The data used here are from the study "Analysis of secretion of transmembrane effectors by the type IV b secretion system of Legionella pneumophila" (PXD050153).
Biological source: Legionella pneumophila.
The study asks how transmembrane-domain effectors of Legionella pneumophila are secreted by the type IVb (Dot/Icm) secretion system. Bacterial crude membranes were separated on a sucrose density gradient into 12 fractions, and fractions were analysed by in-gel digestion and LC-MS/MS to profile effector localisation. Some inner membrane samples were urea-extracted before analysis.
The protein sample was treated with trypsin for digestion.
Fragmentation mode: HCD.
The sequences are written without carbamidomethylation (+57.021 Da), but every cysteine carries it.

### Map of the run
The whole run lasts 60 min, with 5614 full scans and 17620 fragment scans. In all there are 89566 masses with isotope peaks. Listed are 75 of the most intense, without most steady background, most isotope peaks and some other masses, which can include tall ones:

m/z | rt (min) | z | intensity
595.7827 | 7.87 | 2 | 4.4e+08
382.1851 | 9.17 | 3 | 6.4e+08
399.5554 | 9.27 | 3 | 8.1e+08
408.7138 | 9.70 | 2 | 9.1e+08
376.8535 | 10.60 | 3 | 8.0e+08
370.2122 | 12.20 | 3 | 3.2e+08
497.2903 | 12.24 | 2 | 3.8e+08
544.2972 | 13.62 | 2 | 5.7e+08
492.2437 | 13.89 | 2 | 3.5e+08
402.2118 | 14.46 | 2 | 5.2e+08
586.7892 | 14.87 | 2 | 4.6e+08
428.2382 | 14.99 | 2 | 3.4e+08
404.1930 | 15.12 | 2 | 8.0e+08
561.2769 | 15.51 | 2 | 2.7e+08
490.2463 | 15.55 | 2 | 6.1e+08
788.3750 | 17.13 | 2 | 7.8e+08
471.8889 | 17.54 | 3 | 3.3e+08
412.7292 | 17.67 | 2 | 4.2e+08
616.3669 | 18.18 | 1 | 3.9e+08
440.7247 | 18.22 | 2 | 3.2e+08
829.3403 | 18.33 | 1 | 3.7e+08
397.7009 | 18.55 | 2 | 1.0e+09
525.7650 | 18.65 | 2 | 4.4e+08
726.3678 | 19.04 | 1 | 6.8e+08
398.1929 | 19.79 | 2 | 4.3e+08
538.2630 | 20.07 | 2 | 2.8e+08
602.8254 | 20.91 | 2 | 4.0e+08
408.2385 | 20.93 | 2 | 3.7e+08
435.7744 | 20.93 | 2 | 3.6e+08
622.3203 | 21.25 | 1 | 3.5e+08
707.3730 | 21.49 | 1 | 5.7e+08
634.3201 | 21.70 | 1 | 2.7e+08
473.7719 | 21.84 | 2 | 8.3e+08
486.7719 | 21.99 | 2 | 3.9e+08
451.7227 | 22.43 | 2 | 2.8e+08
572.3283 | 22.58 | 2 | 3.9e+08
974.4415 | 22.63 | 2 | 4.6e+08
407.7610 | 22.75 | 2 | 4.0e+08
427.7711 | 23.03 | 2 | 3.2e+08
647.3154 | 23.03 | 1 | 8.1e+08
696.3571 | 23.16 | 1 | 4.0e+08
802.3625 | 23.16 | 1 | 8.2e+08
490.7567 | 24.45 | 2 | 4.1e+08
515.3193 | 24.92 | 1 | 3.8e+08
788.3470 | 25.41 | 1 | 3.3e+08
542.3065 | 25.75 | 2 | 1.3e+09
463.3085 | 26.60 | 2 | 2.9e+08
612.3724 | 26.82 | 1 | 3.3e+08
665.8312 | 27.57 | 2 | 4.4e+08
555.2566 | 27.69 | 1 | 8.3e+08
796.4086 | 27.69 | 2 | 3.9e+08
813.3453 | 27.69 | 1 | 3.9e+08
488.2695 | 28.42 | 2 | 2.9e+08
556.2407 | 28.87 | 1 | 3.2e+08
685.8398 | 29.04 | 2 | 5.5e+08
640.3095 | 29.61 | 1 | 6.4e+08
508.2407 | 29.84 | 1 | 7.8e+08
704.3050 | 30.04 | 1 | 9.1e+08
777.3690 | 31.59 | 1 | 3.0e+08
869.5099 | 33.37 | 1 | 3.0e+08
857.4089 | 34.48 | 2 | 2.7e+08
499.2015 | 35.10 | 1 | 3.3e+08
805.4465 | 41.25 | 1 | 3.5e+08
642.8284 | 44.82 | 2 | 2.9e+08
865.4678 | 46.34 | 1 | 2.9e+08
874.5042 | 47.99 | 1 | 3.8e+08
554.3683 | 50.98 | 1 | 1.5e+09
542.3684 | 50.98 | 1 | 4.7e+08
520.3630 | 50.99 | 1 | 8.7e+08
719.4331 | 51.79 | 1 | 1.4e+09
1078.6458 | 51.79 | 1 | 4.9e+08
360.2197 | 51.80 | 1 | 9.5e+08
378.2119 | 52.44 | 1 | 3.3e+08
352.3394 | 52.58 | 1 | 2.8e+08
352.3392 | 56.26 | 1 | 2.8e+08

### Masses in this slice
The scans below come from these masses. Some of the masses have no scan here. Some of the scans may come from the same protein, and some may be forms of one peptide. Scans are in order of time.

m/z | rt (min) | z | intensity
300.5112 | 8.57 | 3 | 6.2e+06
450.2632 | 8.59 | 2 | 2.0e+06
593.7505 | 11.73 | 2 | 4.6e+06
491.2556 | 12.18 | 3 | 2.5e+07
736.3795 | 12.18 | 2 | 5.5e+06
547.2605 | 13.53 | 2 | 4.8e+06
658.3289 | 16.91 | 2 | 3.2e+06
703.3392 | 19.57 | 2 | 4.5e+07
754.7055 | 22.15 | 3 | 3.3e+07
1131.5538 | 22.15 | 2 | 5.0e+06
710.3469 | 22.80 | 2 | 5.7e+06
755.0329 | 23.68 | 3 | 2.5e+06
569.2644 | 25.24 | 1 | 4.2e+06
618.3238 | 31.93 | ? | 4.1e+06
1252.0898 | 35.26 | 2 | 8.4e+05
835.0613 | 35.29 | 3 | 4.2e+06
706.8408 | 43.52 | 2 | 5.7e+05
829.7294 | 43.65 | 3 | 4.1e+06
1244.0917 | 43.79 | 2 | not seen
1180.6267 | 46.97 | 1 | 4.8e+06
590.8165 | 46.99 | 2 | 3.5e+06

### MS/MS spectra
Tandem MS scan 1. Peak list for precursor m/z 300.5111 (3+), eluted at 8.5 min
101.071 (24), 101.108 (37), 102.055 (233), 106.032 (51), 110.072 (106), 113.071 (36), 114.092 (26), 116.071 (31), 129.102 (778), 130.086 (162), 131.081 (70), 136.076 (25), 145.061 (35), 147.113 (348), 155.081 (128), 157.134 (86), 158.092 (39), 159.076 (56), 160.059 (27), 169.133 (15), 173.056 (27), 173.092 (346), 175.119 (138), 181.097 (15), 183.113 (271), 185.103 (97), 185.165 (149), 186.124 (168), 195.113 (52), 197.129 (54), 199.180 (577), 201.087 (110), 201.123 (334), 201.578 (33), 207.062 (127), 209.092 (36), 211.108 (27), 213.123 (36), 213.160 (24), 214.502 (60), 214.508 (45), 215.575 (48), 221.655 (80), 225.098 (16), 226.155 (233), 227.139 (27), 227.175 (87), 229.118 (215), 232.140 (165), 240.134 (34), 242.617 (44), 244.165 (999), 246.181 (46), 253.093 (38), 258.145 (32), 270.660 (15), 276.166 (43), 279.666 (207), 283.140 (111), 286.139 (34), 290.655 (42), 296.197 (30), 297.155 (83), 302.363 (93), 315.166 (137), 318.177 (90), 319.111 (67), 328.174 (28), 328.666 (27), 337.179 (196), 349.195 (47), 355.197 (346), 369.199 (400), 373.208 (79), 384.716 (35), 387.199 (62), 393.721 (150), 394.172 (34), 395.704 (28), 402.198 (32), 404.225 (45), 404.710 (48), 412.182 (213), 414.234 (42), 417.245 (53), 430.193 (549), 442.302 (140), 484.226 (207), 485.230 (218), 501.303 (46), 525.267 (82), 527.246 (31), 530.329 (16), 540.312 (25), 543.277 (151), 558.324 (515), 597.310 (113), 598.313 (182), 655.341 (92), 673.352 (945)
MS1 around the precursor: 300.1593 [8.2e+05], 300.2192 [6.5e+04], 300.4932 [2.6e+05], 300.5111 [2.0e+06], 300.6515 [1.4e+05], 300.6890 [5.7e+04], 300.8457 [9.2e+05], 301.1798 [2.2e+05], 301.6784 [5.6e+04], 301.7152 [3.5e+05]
Marked peaks: {"imm(K)": 101.108, "imm(E)": 102.055, "y1-H2O+": 129.102, "y1-NH3+": 130.086, "y1+": 147.113, "a2+": 199.180, "y2-H2O+": 226.155, "y2-NH3+": 227.139, "b2+": 227.175, "y2+": 244.165, "y5-H2O++": 270.660, "y5++": 279.666, "internal-IDG": 286.139, "internal-GKE-H2O": 297.155, "internal-GKE": 315.166, "y6-H2O++": 328.174, "y6-NH3++": 328.666, "y6++": 337.179, "y3-H2O+": 355.197, "y3+": 373.208, "y7-H2O++": 384.716, "y7++": 393.721, "internal-IDGK": 414.234, "internal-DGKE": 430.193, "y4+": 501.303, "y5-H2O+": 540.312, "y5+": 558.324, "y6-H2O+": 655.341, "y6+": 673.352}
Candidate: LIDGKEPK (prob. 99%)

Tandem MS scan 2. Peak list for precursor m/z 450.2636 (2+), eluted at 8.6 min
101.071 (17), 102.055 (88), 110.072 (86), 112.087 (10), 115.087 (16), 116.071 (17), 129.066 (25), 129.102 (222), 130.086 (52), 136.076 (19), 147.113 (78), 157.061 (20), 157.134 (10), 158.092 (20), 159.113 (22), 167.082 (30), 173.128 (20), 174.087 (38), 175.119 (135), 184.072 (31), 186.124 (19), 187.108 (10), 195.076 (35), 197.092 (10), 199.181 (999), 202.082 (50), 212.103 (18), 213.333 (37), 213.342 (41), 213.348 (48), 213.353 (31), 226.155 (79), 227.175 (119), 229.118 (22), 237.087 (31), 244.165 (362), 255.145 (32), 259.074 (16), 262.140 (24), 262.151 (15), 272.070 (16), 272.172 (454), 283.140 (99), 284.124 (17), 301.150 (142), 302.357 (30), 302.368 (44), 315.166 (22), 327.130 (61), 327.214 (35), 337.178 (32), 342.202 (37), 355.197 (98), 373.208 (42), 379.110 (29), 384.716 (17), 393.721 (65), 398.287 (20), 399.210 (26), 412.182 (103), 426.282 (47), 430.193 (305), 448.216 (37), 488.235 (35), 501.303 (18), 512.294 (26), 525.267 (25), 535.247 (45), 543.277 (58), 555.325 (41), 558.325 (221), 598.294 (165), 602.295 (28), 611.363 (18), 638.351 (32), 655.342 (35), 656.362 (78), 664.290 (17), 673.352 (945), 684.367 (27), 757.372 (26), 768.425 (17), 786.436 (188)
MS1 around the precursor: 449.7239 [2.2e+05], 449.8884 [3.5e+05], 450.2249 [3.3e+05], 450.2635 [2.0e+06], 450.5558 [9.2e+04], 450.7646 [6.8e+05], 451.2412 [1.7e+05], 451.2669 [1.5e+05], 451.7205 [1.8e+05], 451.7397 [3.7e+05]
The same neutral mass as scan 1, in a different charge state and at about the same time. Shared peaks include that scan's y1+, y2+, y3+, y4+, y5+, y6+, y6++ and y7++.
Marked peaks: {"imm(E)": 102.055, "y1-H2O+": 129.102, "y1-NH3+": 130.086, "y1+": 147.113, "internal-GK": 186.124, "a2+": 199.181, "y2-H2O+": 226.155, "b2+": 227.175, "internal-ID": 229.118, "y2+": 244.165, "internal-DGK": 301.150, "internal-GKE": 315.166, "y6++": 337.178, "b3+": 342.202, "y3-H2O+": 355.197, "y3+": 373.208, "y7-H2O++": 384.716, "y7++": 393.721, "internal-DGKE": 430.193, "y4+": 501.303, "y5+": 558.325, "b6-H2O+": 638.351, "y6-H2O+": 655.342, "b6+": 656.362, "y6+": 673.352, "y7-H2O+": 768.425, "y7+": 786.436}
Candidate: LIDGKEPK (prob. 99%)
Probable co-eluting peptide: RAVVEEESSADR/3 at m/z 449.89, with y1+ 175.119, b3+ 327.214, b4+ 426.282, y4+ 448.216, y5+ 535.247, b5+ 555.325, y6+ 664.290, b6+ 684.367

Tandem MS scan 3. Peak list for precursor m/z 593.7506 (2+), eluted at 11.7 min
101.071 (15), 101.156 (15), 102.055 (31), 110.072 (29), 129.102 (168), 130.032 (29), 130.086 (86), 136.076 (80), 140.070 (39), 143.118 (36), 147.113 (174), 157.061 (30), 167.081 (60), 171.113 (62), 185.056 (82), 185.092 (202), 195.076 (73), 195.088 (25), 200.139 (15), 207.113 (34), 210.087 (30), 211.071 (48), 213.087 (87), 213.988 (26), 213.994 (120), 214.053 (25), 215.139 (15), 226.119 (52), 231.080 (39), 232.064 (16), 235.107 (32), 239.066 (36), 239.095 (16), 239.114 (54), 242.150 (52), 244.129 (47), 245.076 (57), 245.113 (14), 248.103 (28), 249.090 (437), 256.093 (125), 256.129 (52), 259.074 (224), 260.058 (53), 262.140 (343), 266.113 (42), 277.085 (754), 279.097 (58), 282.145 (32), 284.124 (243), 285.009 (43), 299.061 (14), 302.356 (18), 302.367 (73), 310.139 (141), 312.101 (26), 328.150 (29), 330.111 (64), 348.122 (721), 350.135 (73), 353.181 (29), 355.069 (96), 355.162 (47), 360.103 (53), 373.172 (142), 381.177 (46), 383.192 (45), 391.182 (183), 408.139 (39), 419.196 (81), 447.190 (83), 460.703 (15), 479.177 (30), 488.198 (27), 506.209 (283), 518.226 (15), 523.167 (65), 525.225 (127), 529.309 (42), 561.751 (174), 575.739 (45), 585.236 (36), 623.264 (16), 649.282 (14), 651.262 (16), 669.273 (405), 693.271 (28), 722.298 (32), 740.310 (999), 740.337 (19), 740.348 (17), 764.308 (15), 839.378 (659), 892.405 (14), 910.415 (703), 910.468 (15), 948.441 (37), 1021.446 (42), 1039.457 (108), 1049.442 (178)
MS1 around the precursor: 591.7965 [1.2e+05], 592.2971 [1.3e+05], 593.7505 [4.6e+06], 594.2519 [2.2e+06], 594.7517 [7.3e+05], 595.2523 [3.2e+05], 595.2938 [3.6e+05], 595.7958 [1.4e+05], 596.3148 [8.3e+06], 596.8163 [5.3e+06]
Marked peaks: {"imm(E)": 102.055, "y1-H2O+": 129.102, "y1-NH3+": 130.086, "imm(Y)": 136.076, "internal-AV-CO": 143.118, "y1+": 147.113, "internal-AV": 171.113, "internal-AY-CO": 207.113, "b2-CH4SO+": 213.087, "internal-AY": 235.107, "internal-AVA": 242.150, "y2-H2O+": 244.129, "internal-DE": 245.076, "y2-NH3+": 245.113, "a2+": 249.090, "b2-H2O+": 259.074, "y2+": 262.140, "b2+": 277.085, "internal-YD": 279.097, "b3-CH4SO+": 284.124, "b3-H2O+": 330.111, "b3+": 348.122, "internal-AYD": 350.135, "internal-DED": 360.103, "y3-H2O+": 373.172, "b4-CH4SO+": 383.192, "y3+": 391.182, "internal-YDE": 408.139, "a4+": 419.196, "b4+": 447.190, "internal-AYDE": 479.177, "y4-H2O+": 488.198, "y4+": 506.209, "b5+": 518.226, "internal-YDED": 523.167, "precursor-CH4SO++": 561.751, "precursor-NH3++": 585.236, "y5-H2O+": 651.262, "y5+": 669.273, "y6-H2O+": 722.298, "y6+": 740.310, "y7+": 839.378, "y8-H2O+": 892.405, "y8+": 910.415, "y9-H2O+": 1021.446, "y9+": 1039.457}
Candidate: M(+15.99)EAVAYDEDK (prob. 99%)

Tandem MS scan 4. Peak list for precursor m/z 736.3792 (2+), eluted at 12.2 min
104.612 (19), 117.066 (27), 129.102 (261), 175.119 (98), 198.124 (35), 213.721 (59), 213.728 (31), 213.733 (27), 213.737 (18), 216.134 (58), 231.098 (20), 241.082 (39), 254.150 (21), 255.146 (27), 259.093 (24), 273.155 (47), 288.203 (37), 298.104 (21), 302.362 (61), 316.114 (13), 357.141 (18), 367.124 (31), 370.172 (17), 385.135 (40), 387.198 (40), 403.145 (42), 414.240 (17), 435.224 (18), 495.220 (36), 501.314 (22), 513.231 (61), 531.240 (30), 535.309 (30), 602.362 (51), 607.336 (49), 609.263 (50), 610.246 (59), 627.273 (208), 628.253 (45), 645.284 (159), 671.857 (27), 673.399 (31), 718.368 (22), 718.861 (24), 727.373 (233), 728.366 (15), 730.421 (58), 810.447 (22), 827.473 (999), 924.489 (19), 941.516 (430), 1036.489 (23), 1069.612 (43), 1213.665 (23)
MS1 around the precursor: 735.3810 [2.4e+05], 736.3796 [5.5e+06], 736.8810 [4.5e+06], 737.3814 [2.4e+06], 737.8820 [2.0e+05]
Marked peaks: {"y1+": 175.119, "internal-SK-H2O": 198.124, "internal-SK": 216.134, "a2+": 231.098, "b2-H2O+": 241.082, "internal-GSK-H2O": 255.146, "b2+": 259.093, "internal-GSK": 273.155, "y2+": 288.203, "b3-H2O+": 298.104, "b3+": 316.114, "b4-H2O+": 385.135, "internal-GSKN": 387.198, "b4+": 403.145, "y8++": 414.240, "y4+": 501.314, "b5-H2O+": 513.231, "b5+": 531.240, "y10++": 535.309, "y5+": 602.362, "y12++": 607.336, "b6-H2O+": 627.273, "b6-NH3+": 628.253, "b6+": 645.284, "y13++": 671.857, "y6+": 673.399, "precursor-H2O++": 727.373, "y7+": 730.421, "y8-NH3+": 810.447, "y8+": 827.473, "y9-NH3+": 924.489, "y9+": 941.516, "y10+": 1069.612, "y12+": 1213.665}
Candidate: EEGSKNPGATNVLR (prob. 99%)

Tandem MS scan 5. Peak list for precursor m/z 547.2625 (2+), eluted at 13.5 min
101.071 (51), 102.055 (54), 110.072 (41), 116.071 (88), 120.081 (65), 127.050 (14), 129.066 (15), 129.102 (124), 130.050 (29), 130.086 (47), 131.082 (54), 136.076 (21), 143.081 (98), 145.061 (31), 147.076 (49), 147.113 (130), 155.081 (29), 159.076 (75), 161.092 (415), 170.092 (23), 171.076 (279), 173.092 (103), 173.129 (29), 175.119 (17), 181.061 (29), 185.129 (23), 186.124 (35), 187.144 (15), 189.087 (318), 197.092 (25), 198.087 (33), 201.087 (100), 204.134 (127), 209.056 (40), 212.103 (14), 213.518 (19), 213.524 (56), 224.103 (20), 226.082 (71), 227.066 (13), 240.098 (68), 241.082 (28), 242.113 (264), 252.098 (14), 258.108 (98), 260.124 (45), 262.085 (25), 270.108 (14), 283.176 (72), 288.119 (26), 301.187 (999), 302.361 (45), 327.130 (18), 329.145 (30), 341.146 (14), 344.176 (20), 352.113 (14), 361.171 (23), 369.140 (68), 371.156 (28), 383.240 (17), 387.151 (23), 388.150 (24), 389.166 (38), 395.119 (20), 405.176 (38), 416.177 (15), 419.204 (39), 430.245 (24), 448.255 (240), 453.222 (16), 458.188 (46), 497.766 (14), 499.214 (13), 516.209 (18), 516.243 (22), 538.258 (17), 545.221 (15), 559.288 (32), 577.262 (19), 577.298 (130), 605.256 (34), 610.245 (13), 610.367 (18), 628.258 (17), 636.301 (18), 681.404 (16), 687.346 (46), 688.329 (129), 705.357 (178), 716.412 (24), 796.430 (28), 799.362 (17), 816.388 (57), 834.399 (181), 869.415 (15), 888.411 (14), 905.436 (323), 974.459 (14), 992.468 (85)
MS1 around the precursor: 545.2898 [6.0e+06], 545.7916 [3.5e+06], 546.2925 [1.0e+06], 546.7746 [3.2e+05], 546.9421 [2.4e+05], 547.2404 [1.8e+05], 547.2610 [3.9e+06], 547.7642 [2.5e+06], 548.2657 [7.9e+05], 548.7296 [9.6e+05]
Marked peaks: {"imm(Q)": 101.071, "imm(E)": 102.055, "imm(F)": 120.081, "y1-H2O+": 129.102, "y1-NH3+": 130.086, "internal-SA-CO": 131.082, "y1+": 147.113, "internal-PG": 155.081, "internal-SA": 159.076, "a2+": 161.092, "b2-H2O+": 171.076, "internal-AE-CO": 173.092, "y2-H2O+": 186.124, "b2+": 189.087, "internal-AE": 201.087, "y2+": 204.134, "internal-EQ-H2O": 240.098, "b3-H2O+": 242.113, "internal-EQ": 258.108, "b3+": 260.124, "internal-SAE-H2O": 270.108, "y3-H2O+": 283.176, "internal-SAE": 288.119, "y3+": 301.187, "internal-AEQ": 329.145, "y6-H2O++": 344.176, "a4+": 361.171, "internal-EQE-H2O": 369.140, "b4-H2O+": 371.156, "internal-EQE": 387.151, "b4+": 389.166, "internal-QEF": 405.176, "internal-SAEQ": 416.177, "y4-H2O+": 430.245, "y4+": 448.255, "y8++": 453.222, "internal-AEQE": 458.188, "b5-H2O+": 499.214, "precursor-H2O++": 538.258, "y5-H2O+": 559.288, "y5+": 577.298, "b6-H2O+": 628.258, "y6-H2O+": 687.346, "y6-NH3+": 688.329, "y6+": 705.357, "y7-H2O+": 816.388, "y7+": 834.399, "y8-NH3+": 888.411, "y8+": 905.436, "y9-H2O+": 974.459, "y9+": 992.468}
Candidate: TSAEQEFPGK (prob. 99%)

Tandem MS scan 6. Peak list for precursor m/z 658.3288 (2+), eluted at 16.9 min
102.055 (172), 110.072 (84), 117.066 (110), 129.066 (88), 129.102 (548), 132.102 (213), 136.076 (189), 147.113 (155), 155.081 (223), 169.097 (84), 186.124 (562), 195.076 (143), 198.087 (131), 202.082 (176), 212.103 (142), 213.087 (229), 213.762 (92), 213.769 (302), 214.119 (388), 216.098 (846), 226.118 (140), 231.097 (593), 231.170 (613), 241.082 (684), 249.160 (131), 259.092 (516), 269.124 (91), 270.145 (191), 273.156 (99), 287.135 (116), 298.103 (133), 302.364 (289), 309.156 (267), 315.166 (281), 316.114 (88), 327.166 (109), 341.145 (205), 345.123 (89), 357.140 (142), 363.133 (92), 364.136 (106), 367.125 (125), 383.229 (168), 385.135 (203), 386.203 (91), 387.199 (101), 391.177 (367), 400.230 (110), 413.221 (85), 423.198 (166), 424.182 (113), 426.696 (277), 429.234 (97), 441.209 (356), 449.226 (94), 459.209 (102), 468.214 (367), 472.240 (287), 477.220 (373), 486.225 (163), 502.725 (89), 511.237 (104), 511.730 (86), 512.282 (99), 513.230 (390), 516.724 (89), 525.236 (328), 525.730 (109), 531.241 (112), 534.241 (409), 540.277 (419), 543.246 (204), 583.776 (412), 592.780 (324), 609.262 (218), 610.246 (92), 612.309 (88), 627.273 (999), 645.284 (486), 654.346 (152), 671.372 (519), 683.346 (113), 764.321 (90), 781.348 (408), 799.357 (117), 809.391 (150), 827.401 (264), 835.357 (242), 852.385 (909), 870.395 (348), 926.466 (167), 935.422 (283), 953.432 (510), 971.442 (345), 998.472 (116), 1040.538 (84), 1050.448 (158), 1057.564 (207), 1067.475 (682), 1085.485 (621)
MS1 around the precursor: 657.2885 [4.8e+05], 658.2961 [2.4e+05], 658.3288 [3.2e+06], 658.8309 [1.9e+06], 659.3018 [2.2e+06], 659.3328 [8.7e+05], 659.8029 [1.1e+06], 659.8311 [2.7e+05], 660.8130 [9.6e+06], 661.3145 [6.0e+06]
Against scan 4, this peptide measures about 156.10 Da lighter. The peaks in common include scan 4's b2+, b3+, b5+ and b6+. Moved by the same mass: scan 4's y2+ to 132.102 (y1+ here), y8+ to 671.372 (y7+ here), y12+ to 1057.564 (y11+ here).
Marked peaks: {"a1+": 102.055, "internal-GA": 129.066, "y1+": 132.102, "internal-PG": 155.081, "internal-NV-CO": 186.124, "internal-TN-H2O": 198.087, "internal-NP": 212.103, "internal-NV": 214.119, "internal-TN": 216.098, "internal-PGA": 226.118, "a2+": 231.097, "y2+": 231.170, "b2-H2O+": 241.082, "b2+": 259.092, "internal-NPG": 269.124, "internal-GSK": 273.156, "internal-ATN": 287.135, "b3-H2O+": 298.103, "internal-TNV": 315.166, "b3+": 316.114, "internal-PGAT": 327.166, "b4-H2O+": 385.135, "internal-ATNV": 386.203, "internal-GSKN": 387.199, "b8-H2O++": 391.177, "b9-H2O++": 426.696, "y4-NH3+": 429.234, "internal-PGATN": 441.209, "b10-H2O++": 477.220, "b10++": 486.225, "b5-H2O+": 513.230, "b5+": 531.241, "b11-H2O++": 534.241, "internal-PGATNV": 540.277, "b11++": 543.246, "b12-H2O++": 583.776, "b12++": 592.780, "b6-H2O+": 627.273, "b6+": 645.284, "y7-NH3+": 654.346, "y7+": 671.372, "b8-H2O+": 781.348, "b8+": 799.357, "b9-H2O+": 852.385, "b9+": 870.395, "b10-H2O+": 953.432, "b10+": 971.442, "y11-NH3+": 1040.538, "y11+": 1057.564, "b11-H2O+": 1067.475, "b11+": 1085.485}
Candidate: EEGSKNPGATNVL (prob. 99%)

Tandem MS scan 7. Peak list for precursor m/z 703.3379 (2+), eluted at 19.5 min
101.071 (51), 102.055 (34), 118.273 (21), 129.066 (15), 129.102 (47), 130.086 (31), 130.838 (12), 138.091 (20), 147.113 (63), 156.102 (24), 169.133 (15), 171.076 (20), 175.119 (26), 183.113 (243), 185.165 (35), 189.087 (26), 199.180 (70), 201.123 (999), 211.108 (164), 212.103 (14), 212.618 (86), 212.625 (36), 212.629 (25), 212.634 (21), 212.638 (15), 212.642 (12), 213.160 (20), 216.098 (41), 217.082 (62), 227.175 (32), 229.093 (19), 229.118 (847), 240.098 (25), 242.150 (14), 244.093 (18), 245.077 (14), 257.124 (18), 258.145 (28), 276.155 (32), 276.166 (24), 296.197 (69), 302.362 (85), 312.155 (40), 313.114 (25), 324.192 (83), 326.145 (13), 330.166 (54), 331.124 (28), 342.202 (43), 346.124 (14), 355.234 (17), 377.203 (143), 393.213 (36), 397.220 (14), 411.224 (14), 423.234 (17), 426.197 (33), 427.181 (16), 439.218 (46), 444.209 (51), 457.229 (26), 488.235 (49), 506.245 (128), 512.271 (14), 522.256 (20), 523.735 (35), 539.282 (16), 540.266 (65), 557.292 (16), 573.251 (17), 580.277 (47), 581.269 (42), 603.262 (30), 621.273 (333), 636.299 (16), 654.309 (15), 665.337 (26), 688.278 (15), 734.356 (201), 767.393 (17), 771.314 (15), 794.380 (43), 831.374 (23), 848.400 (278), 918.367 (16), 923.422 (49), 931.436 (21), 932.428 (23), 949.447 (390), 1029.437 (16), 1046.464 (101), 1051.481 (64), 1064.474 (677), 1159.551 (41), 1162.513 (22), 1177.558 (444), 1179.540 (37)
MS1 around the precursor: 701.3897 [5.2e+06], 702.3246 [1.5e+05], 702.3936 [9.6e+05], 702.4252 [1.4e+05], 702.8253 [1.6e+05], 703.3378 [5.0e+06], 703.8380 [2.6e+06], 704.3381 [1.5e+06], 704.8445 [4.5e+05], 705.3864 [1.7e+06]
Marked peaks: {"a1+": 102.055, "y1-H2O+": 129.102, "y1-NH3+": 130.086, "y1+": 147.113, "internal-VI-CO": 185.165, "internal-DT-CO": 189.087, "a2+": 201.123, "b2-H2O+": 211.108, "internal-VI": 213.160, "internal-TN": 216.098, "internal-DT": 217.082, "b2+": 229.118, "internal-DE": 245.077, "y2-H2O+": 258.145, "y2+": 276.155, "internal-IDT-H2O": 312.155, "internal-DTN-H2O": 313.114, "b3-H2O+": 324.192, "internal-IDT": 330.166, "internal-DTN": 331.124, "b3+": 342.202, "internal-DET": 346.124, "y3+": 377.203, "b4-H2O+": 439.218, "internal-IDTN": 444.209, "b4+": 457.229, "y4-H2O+": 488.235, "y4+": 506.245, "y9-H2O++": 523.735, "b5-H2O+": 540.266, "y10-H2O++": 580.277, "y5-H2O+": 603.262, "y5+": 621.273, "b6-H2O+": 654.309, "y6+": 734.356, "b7-H2O+": 767.393, "y7-NH3+": 831.374, "y7+": 848.400, "y8-H2O+": 931.436, "y8-NH3+": 932.428, "y8+": 949.447, "y9-H2O+": 1046.464, "y9+": 1064.474, "y10-H2O+": 1159.551, "y10+": 1177.558}
Candidate: EVIDTNIDETEK (prob. 99%)

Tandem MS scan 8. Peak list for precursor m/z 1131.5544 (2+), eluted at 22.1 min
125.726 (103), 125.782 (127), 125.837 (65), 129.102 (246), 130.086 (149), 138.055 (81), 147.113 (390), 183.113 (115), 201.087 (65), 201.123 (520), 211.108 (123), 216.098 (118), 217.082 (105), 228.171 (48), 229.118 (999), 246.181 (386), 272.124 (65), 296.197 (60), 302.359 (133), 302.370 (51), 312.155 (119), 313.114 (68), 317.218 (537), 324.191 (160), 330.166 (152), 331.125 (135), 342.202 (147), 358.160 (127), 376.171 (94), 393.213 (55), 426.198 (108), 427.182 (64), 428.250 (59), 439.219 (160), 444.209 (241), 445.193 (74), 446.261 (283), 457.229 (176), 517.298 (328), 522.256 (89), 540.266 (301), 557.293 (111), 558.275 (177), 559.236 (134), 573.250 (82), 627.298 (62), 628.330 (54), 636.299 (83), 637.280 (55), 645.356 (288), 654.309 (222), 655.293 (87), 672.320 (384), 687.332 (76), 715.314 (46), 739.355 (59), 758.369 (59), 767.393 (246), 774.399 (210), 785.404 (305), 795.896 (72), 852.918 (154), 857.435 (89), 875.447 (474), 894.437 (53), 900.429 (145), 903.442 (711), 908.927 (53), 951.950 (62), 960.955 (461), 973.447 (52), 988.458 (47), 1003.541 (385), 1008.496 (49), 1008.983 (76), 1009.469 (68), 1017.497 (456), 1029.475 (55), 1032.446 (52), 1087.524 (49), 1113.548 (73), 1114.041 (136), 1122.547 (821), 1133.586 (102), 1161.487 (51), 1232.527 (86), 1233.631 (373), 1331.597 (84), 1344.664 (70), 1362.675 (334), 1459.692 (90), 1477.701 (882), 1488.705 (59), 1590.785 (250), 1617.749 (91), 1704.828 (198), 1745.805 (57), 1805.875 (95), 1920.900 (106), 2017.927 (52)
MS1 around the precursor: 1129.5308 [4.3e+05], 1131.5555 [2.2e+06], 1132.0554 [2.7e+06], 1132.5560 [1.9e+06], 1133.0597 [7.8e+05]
Compared with scan 7, the neutral mass is about 856.43 Da heavier. Recurring here: scan 7's b2+, b3+, b4+ and y1+. Moved by the same mass: that scan's y3+ to 1233.631 (y11+ here), y4+ to 1362.675 (y12+ here), y5+ to 1477.701 (y13+ here), y6+ to 1590.785 (y14+ here), y7+ to 1704.828 (y15+ here).
Marked peaks: {"y1-H2O+": 129.102, "y1-NH3+": 130.086, "y1+": 147.113, "internal-AE": 201.087, "a2+": 201.123, "b2-H2O+": 211.108, "internal-TN": 216.098, "internal-DT": 217.082, "y2-H2O+": 228.171, "b2+": 229.118, "y2+": 246.181, "internal-AEA": 272.124, "internal-IDT-H2O": 312.155, "internal-DTN-H2O": 313.114, "y3+": 317.218, "b3-H2O+": 324.191, "internal-IDT": 330.166, "internal-DTN": 331.125, "b3+": 342.202, "internal-IDE": 358.160, "y4-H2O+": 428.250, "b4-H2O+": 439.219, "internal-IDTN": 444.209, "y4+": 446.261, "b4+": 457.229, "y5+": 517.298, "b5-H2O+": 540.266, "b5+": 558.275, "y6-NH3+": 628.330, "y6+": 645.356, "b6-H2O+": 654.309, "b6-NH3+": 655.293, "b6+": 672.320, "y13++": 739.355, "b7-H2O+": 767.393, "y7+": 774.399, "b7+": 785.404, "y14++": 795.896, "y15++": 852.918, "y8-H2O+": 857.435, "y8+": 875.447, "y16-H2O++": 894.437, "b8+": 900.429, "y16++": 903.442, "b16++": 908.927, "y17-H2O++": 951.950, "y17++": 960.955, "b17++": 973.447, "y9+": 1003.541, "y18-H2O++": 1008.496, "y18++": 1017.497, "b9+": 1029.475, "precursor-H2O++": 1122.547, "y11+": 1233.631, "y12-H2O+": 1344.664, "y12+": 1362.675, "y13-H2O+": 1459.692, "y13+": 1477.701, "b13+": 1488.705, "y14+": 1590.785, "b14+": 1617.749, "y15+": 1704.828, "b15+": 1745.805, "y16+": 1805.875, "y17+": 1920.900}
Candidate: EVIDTNIDETEKTEQAEAVK (prob. 99%)

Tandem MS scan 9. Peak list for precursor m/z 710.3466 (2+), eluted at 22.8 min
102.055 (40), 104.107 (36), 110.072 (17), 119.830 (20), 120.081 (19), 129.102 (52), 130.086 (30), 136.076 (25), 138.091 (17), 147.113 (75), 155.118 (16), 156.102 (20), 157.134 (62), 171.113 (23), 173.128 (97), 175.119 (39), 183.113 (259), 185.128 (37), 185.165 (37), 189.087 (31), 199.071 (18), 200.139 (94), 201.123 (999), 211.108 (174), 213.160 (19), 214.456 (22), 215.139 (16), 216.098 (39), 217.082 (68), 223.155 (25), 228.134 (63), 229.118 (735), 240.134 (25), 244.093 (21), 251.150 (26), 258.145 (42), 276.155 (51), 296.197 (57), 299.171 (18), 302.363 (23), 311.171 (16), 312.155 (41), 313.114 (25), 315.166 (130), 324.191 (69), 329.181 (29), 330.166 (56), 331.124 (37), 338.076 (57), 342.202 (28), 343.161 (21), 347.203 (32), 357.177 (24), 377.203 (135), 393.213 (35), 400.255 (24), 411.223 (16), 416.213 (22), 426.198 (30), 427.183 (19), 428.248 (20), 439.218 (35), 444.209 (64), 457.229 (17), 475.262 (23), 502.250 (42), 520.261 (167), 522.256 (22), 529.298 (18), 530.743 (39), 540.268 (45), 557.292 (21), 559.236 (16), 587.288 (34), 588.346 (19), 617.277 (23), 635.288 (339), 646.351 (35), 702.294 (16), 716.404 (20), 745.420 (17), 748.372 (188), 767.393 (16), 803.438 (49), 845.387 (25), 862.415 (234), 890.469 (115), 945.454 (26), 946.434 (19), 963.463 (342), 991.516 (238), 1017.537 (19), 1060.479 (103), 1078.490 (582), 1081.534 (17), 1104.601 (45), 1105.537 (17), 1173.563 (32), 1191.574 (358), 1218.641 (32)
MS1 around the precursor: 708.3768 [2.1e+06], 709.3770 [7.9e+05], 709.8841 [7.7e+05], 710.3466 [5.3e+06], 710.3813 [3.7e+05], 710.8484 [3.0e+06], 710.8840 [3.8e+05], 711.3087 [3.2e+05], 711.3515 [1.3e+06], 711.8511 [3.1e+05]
Marked peaks: {"a1+": 102.055, "y1-H2O+": 129.102, "y1-NH3+": 130.086, "y1+": 147.113, "internal-VI-CO": 185.165, "internal-DT-CO": 189.087, "internal-DT-H2O": 199.071, "internal-NI-CO": 200.139, "a2+": 201.123, "b2-H2O+": 211.108, "internal-VI": 213.160, "internal-TN": 216.098, "internal-DT": 217.082, "internal-NI": 228.134, "b2+": 229.118, "y2-H2O+": 258.145, "y2+": 276.155, "internal-TNI-H2O": 311.171, "internal-IDT-H2O": 312.155, "internal-DTN-H2O": 313.114, "b3-H2O+": 324.191, "internal-TNI": 329.181, "internal-IDT": 330.166, "internal-DTN": 331.124, "b3+": 342.202, "internal-NIE": 357.177, "y3+": 377.203, "b4-H2O+": 439.218, "internal-IDTN": 444.209, "b4+": 457.229, "y9-H2O++": 530.743, "b5-H2O+": 540.268, "y10-H2O++": 587.288, "y5-H2O+": 617.277, "y5+": 635.288, "y6+": 748.372, "b7-H2O+": 767.393, "y7-NH3+": 845.387, "y7+": 862.415, "y8-H2O+": 945.454, "y8-NH3+": 946.434, "y8+": 963.463, "y9-H2O+": 1060.479, "y9+": 1078.490, "y10-H2O+": 1173.563, "y10+": 1191.574}
Candidate: EVIDTNIEETEK (prob. 99%)

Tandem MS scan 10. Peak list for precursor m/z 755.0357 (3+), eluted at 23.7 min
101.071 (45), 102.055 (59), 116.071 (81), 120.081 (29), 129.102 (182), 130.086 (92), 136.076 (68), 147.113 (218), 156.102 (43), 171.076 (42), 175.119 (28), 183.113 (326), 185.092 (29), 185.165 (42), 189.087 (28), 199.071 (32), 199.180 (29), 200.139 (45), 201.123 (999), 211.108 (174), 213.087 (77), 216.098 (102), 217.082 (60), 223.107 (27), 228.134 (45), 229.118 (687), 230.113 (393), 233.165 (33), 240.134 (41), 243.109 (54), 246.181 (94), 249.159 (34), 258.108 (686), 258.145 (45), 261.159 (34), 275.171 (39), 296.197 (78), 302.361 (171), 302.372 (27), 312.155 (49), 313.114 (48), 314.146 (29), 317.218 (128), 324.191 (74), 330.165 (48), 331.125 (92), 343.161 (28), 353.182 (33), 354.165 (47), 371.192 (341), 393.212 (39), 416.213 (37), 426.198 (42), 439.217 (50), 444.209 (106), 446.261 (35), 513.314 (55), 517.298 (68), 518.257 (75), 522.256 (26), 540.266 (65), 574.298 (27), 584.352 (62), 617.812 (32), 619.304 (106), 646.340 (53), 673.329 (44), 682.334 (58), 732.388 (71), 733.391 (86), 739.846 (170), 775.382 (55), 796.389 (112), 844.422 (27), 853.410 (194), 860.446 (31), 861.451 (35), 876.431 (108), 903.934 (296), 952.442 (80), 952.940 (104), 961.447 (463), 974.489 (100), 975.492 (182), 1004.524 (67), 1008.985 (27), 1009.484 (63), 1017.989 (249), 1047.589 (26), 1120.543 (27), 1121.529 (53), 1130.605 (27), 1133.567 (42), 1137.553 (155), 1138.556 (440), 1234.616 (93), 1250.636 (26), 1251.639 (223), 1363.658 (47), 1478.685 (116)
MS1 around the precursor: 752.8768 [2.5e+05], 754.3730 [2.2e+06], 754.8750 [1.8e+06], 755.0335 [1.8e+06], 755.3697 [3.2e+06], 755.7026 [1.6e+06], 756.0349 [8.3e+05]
Compared with scan 8, this peptide measures about 0.99 Da heavier. The peaks in common include that scan's b2+, y1+, y2+, y3+, y4+ and y5+. Moved by the same mass: scan 8's y6+ to 646.340, y7+ to 775.382, y8+ to 876.431, y9+ to 1004.524, y11+ to 1234.616.
Marked peaks: {"a1+": 102.055, "y1-H2O+": 129.102, "y1-NH3+": 130.086, "y1+": 147.113, "internal-DT-CO": 189.087, "internal-DT-H2O": 199.071, "internal-NI-CO": 200.139, "a2+": 201.123, "b2-H2O+": 211.108, "internal-TN": 216.098, "internal-DT": 217.082, "internal-NI": 228.134, "b2+": 229.118, "internal-EK-H2O": 240.134, "y2+": 246.181, "internal-EK": 258.145, "internal-IDT-H2O": 312.155, "internal-DTN-H2O": 313.114, "y3+": 317.218, "b3-H2O+": 324.191, "internal-IDT": 330.165, "internal-DTN": 331.125, "internal-NID": 343.161, "internal-AEAV": 371.192, "b4-H2O+": 439.217, "internal-IDTN": 444.209, "y4+": 446.261, "y5+": 517.298, "b5-H2O+": 540.266, "y11++": 617.812, "y6+": 646.340, "y12-H2O++": 673.329, "y12++": 682.334, "y13++": 739.846, "y7+": 775.382, "y14++": 796.389, "y15++": 853.410, "y8+": 876.431, "y16++": 903.934, "y17-H2O++": 952.442, "y17-NH3++": 952.940, "y17++": 961.447, "y9+": 1004.524, "y18-H2O++": 1008.985, "y18-NH3++": 1009.484, "y18++": 1017.989, "y10+": 1133.567, "y11+": 1234.616, "y12+": 1363.658, "y13+": 1478.685}
Candidate: EVIDTNIDETEKTEQ(+0.98)AEAVK (prob. 99%)

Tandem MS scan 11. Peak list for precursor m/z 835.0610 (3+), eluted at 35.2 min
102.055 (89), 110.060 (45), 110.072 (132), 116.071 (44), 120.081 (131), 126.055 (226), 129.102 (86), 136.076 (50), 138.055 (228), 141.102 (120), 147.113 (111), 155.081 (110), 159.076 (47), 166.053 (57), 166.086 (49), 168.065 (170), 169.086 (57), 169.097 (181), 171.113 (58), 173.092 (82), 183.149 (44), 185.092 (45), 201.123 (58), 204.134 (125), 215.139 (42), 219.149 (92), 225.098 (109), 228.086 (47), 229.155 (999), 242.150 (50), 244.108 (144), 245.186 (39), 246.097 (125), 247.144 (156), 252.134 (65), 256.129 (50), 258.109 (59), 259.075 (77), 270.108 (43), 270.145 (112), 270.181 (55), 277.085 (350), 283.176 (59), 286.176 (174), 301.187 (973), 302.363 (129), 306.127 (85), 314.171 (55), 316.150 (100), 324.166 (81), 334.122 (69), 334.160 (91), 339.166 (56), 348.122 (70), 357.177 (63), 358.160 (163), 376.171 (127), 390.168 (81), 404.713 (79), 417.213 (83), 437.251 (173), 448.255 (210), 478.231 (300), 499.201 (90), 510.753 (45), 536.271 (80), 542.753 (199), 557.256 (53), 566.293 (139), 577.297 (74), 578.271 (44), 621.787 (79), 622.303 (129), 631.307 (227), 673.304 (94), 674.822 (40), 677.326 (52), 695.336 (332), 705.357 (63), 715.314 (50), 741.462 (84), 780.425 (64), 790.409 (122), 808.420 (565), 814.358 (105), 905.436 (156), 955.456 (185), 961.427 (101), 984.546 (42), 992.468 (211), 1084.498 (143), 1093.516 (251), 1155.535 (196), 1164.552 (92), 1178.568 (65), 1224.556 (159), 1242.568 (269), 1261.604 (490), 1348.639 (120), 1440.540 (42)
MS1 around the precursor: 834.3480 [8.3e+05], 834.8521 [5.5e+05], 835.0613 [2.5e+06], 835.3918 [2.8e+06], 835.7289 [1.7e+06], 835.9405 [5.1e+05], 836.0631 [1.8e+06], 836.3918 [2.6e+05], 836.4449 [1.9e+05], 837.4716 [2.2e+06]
Relative to scan 5, this peptide measures about 1409.65 Da heavier. Shared peaks include scan 5's y1+, y2+, y3+, y4+, y5+, y6+, y8+ and y9+.
Marked peaks: {"imm(E)": 102.055, "imm(H)": 110.072, "imm(F)": 120.081, "y1-H2O+": 129.102, "internal-PA-CO": 141.102, "y1+": 147.113, "internal-PG": 155.081, "internal-AS": 159.076, "internal-PA": 169.097, "internal-AT": 173.092, "internal-SP": 185.092, "y2+": 204.134, "b2+": 225.098, "internal-PAT-H2O": 252.134, "internal-ASP": 256.129, "internal-EQ": 258.109, "internal-M(+15.99)E-H2O": 259.075, "internal-PAT": 270.145, "internal-M(+15.99)E": 277.085, "y3-H2O+": 283.176, "y3+": 301.187, "b3+": 324.166, "b6-H2O++": 339.166, "internal-M(+15.99)EA": 348.122, "internal-SPAT": 357.177, "internal-EIM(+15.99)": 390.168, "b7++": 404.713, "b4+": 437.251, "y4+": 448.255, "b8++": 478.231, "b9++": 542.753, "internal-PATSAE": 557.256, "b5+": 566.293, "y5+": 577.297, "b10++": 578.271, "b11++": 621.787, "y12-H2O++": 622.303, "y12++": 631.307, "y13++": 674.822, "b6-H2O+": 677.326, "b6+": 695.336, "y6+": 705.357, "a7+": 780.425, "b7-H2O+": 790.409, "b7+": 808.420, "y8+": 905.436, "b8+": 955.456, "y9+": 992.468, "b9+": 1084.498, "y10+": 1093.516, "b10+": 1155.535, "y11+": 1164.552, "b11-CH4SO+": 1178.568, "b11-H2O+": 1224.556, "b11+": 1242.568, "y12+": 1261.604, "y13+": 1348.639}
Candidate: HSVIEEIM(+15.99)EASPATSAEQEFPGK (prob. 99%)

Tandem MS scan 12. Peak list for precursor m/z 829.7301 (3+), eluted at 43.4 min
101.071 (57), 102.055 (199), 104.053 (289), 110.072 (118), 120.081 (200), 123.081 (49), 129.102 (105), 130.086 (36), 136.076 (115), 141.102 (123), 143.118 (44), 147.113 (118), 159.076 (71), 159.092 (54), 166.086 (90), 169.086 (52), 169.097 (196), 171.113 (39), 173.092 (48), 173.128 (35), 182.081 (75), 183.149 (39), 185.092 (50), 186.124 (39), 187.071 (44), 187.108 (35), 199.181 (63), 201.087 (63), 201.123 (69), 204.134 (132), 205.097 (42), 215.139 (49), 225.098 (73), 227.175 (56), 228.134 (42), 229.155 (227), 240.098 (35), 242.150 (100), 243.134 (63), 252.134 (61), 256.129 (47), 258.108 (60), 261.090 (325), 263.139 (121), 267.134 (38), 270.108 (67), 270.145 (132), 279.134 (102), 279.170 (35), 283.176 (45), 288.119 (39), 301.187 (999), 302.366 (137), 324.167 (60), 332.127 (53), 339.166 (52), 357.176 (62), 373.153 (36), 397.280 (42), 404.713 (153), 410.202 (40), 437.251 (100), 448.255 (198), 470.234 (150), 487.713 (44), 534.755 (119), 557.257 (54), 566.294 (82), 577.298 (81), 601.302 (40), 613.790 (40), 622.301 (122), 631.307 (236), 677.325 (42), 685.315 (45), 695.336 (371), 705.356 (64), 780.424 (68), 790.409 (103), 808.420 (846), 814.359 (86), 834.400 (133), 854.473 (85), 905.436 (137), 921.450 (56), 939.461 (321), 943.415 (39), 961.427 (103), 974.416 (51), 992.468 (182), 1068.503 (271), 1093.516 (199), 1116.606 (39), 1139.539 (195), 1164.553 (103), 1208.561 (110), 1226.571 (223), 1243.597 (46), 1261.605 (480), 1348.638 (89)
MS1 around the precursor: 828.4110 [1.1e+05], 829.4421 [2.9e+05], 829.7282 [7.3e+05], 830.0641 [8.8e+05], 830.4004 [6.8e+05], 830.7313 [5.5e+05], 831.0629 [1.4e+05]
Against scan 11, the neutral mass is about 15.99 Da lighter. Recurring here: scan 11's y6+, y8+, y9+, y10+, y11+, y12+, y12++ and y13+. Shifted by that mass, divided by the ion's charge: that scan's b8+ to 939.461, b8++ to 470.234, b9+ to 1068.503, b9++ to 534.755, b10+ to 1139.539.
Marked peaks: {"imm(Q)": 101.071, "imm(E)": 102.055, "imm(M)": 104.053, "imm(H)": 110.072, "imm(F)": 120.081, "y1-H2O+": 129.102, "y1-NH3+": 130.086, "internal-PA-CO": 141.102, "y1+": 147.113, "internal-AS": 159.076, "internal-PA": 169.097, "internal-AT": 173.092, "internal-SP": 185.092, "y2-H2O+": 186.124, "y2-NH3+": 187.108, "internal-EA": 201.087, "y2+": 204.134, "internal-IE-CO": 215.139, "b2+": 225.098, "internal-EQ-H2O": 240.098, "internal-IE": 243.134, "internal-PAT-H2O": 252.134, "internal-ASP": 256.129, "internal-EQ": 258.108, "internal-ME": 261.090, "internal-EAS-H2O": 270.108, "internal-PAT": 270.145, "y3-H2O+": 283.176, "internal-EAS": 288.119, "y3+": 301.187, "b3+": 324.167, "internal-MEA": 332.127, "b6-H2O++": 339.166, "internal-SPAT": 357.176, "b7++": 404.713, "b4+": 437.251, "y4+": 448.255, "b8++": 470.234, "b9++": 534.755, "internal-PATSAE": 557.257, "b5+": 566.294, "y5+": 577.298, "b11++": 613.790, "y12-H2O++": 622.301, "y12++": 631.307, "b6-H2O+": 677.325, "b6+": 695.336, "y6+": 705.356, "a7+": 780.424, "b7-H2O+": 790.409, "b7+": 808.420, "y7+": 834.400, "y8+": 905.436, "b8-H2O+": 921.450, "b8+": 939.461, "y9+": 992.468, "b9+": 1068.503, "y10+": 1093.516, "b10+": 1139.539, "y11+": 1164.553, "b11-H2O+": 1208.561, "b11+": 1226.571, "y12-H2O+": 1243.597, "y12+": 1261.605, "y13+": 1348.638}
Candidate: HSVIEEIMEASPATSAEQEFPGK (prob. 99%)

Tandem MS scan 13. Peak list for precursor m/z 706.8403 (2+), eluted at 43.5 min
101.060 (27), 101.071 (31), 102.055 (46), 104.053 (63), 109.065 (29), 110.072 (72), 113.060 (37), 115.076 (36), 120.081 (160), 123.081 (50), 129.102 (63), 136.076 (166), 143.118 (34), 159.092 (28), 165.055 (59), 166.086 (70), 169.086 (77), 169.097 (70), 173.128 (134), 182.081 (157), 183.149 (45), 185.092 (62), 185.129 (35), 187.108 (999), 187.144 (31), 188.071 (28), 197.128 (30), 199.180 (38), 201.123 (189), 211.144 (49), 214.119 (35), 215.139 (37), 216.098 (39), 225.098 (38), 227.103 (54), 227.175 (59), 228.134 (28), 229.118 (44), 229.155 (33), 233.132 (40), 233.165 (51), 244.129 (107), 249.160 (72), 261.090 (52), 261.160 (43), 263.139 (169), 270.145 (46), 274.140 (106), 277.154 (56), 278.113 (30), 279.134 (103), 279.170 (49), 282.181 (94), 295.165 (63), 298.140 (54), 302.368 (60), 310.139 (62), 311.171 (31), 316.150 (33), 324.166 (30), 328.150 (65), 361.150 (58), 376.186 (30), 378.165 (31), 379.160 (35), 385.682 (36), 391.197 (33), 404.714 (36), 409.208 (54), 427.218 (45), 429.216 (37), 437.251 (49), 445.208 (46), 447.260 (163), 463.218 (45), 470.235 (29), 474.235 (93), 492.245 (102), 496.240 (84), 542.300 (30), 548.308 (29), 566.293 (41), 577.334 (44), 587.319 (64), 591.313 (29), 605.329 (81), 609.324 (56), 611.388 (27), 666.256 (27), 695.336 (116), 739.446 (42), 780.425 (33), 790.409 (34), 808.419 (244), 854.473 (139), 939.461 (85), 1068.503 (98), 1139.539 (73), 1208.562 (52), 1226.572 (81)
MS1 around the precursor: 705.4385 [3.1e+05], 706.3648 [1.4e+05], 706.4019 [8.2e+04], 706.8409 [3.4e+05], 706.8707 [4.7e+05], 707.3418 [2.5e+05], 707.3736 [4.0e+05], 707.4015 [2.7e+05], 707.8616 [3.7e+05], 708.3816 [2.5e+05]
Against scan 12, this peptide measures about 1074.50 Da lighter. Shared peaks include scan 12's b6+, b7+, b7++, b8+, b8++, b9+, b10+ and b11+. Shifted by that mass: scan 12's y12+ to 187.108 (y2+ here), y13+ to 274.140 (y3+ here).
Marked peaks: {"imm(E)": 102.055, "imm(M)": 104.053, "imm(H)": 110.072, "y2-H2O+": 169.097, "y2+": 187.108, "b2+": 225.098, "y3+": 274.140, "b3+": 324.166, "b7++": 404.714, "b4+": 437.251, "internal-IMEA": 445.208, "b8++": 470.235, "b5+": 566.293, "b6+": 695.336, "a7+": 780.425, "b7-H2O+": 790.409, "b7+": 808.419, "b8+": 939.461, "b9+": 1068.503, "b10+": 1139.539, "b11-H2O+": 1208.562, "b11+": 1226.572}
Candidate: HSVIEEIMEASPA (prob. 99%)

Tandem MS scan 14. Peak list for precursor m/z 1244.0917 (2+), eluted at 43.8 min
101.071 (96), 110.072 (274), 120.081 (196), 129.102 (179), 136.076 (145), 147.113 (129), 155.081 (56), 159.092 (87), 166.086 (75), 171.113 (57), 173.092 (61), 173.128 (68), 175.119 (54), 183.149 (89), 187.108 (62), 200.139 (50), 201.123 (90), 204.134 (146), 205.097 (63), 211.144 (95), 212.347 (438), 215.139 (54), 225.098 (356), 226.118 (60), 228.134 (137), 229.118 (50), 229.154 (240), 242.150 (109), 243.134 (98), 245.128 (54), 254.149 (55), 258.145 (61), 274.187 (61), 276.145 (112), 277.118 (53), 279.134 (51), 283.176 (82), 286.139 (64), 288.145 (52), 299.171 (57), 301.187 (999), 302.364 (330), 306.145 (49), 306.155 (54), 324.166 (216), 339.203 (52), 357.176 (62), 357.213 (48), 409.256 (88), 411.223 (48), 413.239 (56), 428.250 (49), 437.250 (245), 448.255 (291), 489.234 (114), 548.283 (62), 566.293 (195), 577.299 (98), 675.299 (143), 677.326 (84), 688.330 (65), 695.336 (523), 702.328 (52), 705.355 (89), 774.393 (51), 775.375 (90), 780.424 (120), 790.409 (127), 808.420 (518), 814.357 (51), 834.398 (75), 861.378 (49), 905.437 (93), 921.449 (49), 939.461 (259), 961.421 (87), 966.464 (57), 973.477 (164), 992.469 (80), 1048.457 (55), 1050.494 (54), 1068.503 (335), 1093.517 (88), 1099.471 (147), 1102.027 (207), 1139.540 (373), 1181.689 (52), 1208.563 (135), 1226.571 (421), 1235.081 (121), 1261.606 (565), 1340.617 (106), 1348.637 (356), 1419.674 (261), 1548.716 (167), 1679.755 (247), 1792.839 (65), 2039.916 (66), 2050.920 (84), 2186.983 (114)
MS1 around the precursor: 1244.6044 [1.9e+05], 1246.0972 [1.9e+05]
The same neutral mass as scan 12, in a different charge state and at about the same time. Recurring here: scan 12's y5+, y6+, y7+, y8+, y9+, y10+, y12+ and y13+.
Marked peaks: {"imm(Q)": 101.071, "imm(H)": 110.072, "imm(F)": 120.081, "y1-H2O+": 129.102, "y1+": 147.113, "internal-PG": 155.081, "internal-AT": 173.092, "y2-NH3+": 187.108, "y2+": 204.134, "internal-IE-CO": 215.139, "b2+": 225.098, "internal-IE": 243.134, "internal-FP": 245.128, "internal-EF": 277.118, "y3-H2O+": 283.176, "y3+": 301.187, "b3-H2O+": 306.155, "b3+": 324.166, "internal-SPAT": 357.176, "a4+": 409.256, "b4+": 437.250, "y4+": 448.255, "b5-H2O+": 548.283, "b5+": 566.293, "y5+": 577.299, "b6-H2O+": 677.326, "y6-NH3+": 688.330, "b6+": 695.336, "y6+": 705.355, "a7+": 780.424, "b7-H2O+": 790.409, "b7+": 808.420, "y7+": 834.398, "y8+": 905.437, "b8-H2O+": 921.449, "b8+": 939.461, "y9+": 992.469, "b9-H2O+": 1050.494, "b9+": 1068.503, "y10+": 1093.517, "b10+": 1139.540, "b11-H2O+": 1208.563, "b11+": 1226.571, "precursor-H2O++": 1235.081, "y12+": 1261.606, "y13+": 1348.637, "y14+": 1419.674, "y15+": 1548.716, "y16+": 1679.755, "y17+": 1792.839, "b19+": 2039.916, "y19+": 2050.920, "b20+": 2186.983}
Candidate: HSVIEEIMEASPATSAEQEFPGK (prob. 99%)

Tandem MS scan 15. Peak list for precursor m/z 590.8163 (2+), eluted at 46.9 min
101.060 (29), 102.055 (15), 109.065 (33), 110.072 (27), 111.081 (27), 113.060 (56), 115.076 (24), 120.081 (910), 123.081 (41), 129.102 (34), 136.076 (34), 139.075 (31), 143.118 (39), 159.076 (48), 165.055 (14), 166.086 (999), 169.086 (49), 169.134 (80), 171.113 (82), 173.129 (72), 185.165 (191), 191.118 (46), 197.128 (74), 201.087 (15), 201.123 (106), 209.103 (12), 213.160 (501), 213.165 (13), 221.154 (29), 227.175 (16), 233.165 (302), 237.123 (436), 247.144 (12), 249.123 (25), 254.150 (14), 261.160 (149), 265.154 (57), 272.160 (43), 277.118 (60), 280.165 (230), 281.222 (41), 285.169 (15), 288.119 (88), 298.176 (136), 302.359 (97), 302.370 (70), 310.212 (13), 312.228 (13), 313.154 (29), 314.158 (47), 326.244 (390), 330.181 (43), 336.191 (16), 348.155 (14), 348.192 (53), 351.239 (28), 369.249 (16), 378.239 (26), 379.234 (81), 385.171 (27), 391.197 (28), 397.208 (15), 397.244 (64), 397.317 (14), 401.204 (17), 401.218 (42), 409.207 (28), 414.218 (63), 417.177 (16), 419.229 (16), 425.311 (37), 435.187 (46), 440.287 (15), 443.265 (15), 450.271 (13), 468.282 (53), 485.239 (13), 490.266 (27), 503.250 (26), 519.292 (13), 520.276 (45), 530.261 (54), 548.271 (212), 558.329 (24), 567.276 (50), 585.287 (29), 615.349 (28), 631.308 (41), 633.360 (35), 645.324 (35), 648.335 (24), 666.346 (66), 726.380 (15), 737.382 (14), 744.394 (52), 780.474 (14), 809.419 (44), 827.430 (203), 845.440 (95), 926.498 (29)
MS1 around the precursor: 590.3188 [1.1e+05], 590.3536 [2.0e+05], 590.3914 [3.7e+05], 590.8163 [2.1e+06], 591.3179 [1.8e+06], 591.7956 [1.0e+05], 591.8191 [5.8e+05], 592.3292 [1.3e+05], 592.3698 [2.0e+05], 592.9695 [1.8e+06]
Marked peaks: {"imm(E)": 102.055, "imm(F)": 120.081, "internal-VA-CO": 143.118, "internal-SA": 159.076, "y1+": 166.086, "internal-PV-CO": 169.134, "internal-VA": 171.113, "internal-LS-CO": 173.129, "internal-PV": 197.128, "internal-AE": 201.087, "internal-LS": 201.123, "a2+": 233.165, "y2+": 237.123, "internal-LSA-H2O": 254.150, "b2+": 261.160, "internal-LSA": 272.160, "internal-PVT-H2O": 280.165, "internal-SAE": 288.119, "internal-PVT": 298.176, "b3-H2O+": 330.181, "y3+": 336.191, "b3+": 348.192, "internal-SAEP": 385.171, "internal-AEPV": 397.208, "internal-PVTV": 397.244, "internal-LSAE": 401.204, "b4-H2O+": 401.218, "b4+": 419.229, "internal-PVTVA": 468.282, "a5+": 520.276, "b5-H2O+": 530.261, "b5+": 548.271, "y6-H2O+": 615.349, "y6+": 633.360, "b6+": 645.324, "b7-H2O+": 726.380, "b7+": 744.394, "b8-H2O+": 827.430, "b8+": 845.440, "b9-H2O+": 926.498}
Candidate: FLSAEPVTVAF (prob. 99%)

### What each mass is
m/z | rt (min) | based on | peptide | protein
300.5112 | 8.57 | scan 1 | LIDGKEPK | plsY
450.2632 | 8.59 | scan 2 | LIDGKEPK | plsY
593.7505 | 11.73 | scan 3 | M(+15.99)EAVAYDEDK | Cytochrome c oxidase assembly protein CtaG (A0A2S6ELT0)
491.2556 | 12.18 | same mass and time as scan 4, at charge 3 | EEGSKNPGATNVLR | plsY
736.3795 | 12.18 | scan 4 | EEGSKNPGATNVLR | plsY
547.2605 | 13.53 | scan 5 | TSAEQEFPGK | plsY
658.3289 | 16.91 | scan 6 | EEGSKNPGATNVL | plsY
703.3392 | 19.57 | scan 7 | EVIDTNIDETEK | plsY
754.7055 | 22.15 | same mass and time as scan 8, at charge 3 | EVIDTNIDETEKTEQAEAVK | plsY
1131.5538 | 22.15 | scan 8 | EVIDTNIDETEKTEQAEAVK | plsY
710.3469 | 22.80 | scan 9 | EVIDTNIEETEK | a variant or close relative of plsY
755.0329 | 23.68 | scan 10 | EVIDTNIDETEKTEQ(+0.98)AEAVK | plsY
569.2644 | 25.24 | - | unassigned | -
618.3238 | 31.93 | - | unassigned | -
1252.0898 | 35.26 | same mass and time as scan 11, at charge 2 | HSVIEEIM(+15.99)EASPATSAEQEFPGK | plsY
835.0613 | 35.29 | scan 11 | HSVIEEIM(+15.99)EASPATSAEQEFPGK | plsY
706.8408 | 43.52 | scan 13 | HSVIEEIMEASPA | plsY
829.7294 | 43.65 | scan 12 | HSVIEEIMEASPATSAEQEFPGK | plsY
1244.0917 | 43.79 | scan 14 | HSVIEEIMEASPATSAEQEFPGK | plsY
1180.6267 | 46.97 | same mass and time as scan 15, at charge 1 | FLSAEPVTVAF | plsY
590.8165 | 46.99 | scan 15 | FLSAEPVTVAF | plsY

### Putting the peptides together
- Scans 1, 2, 4, 5, 6, 7, 8, 9, 10, 11, 12, 13, 14 and 15: 10 peptides of Glycerol-3-phosphate acyltransferase (plsY, Q5ZT09) or of its close relatives.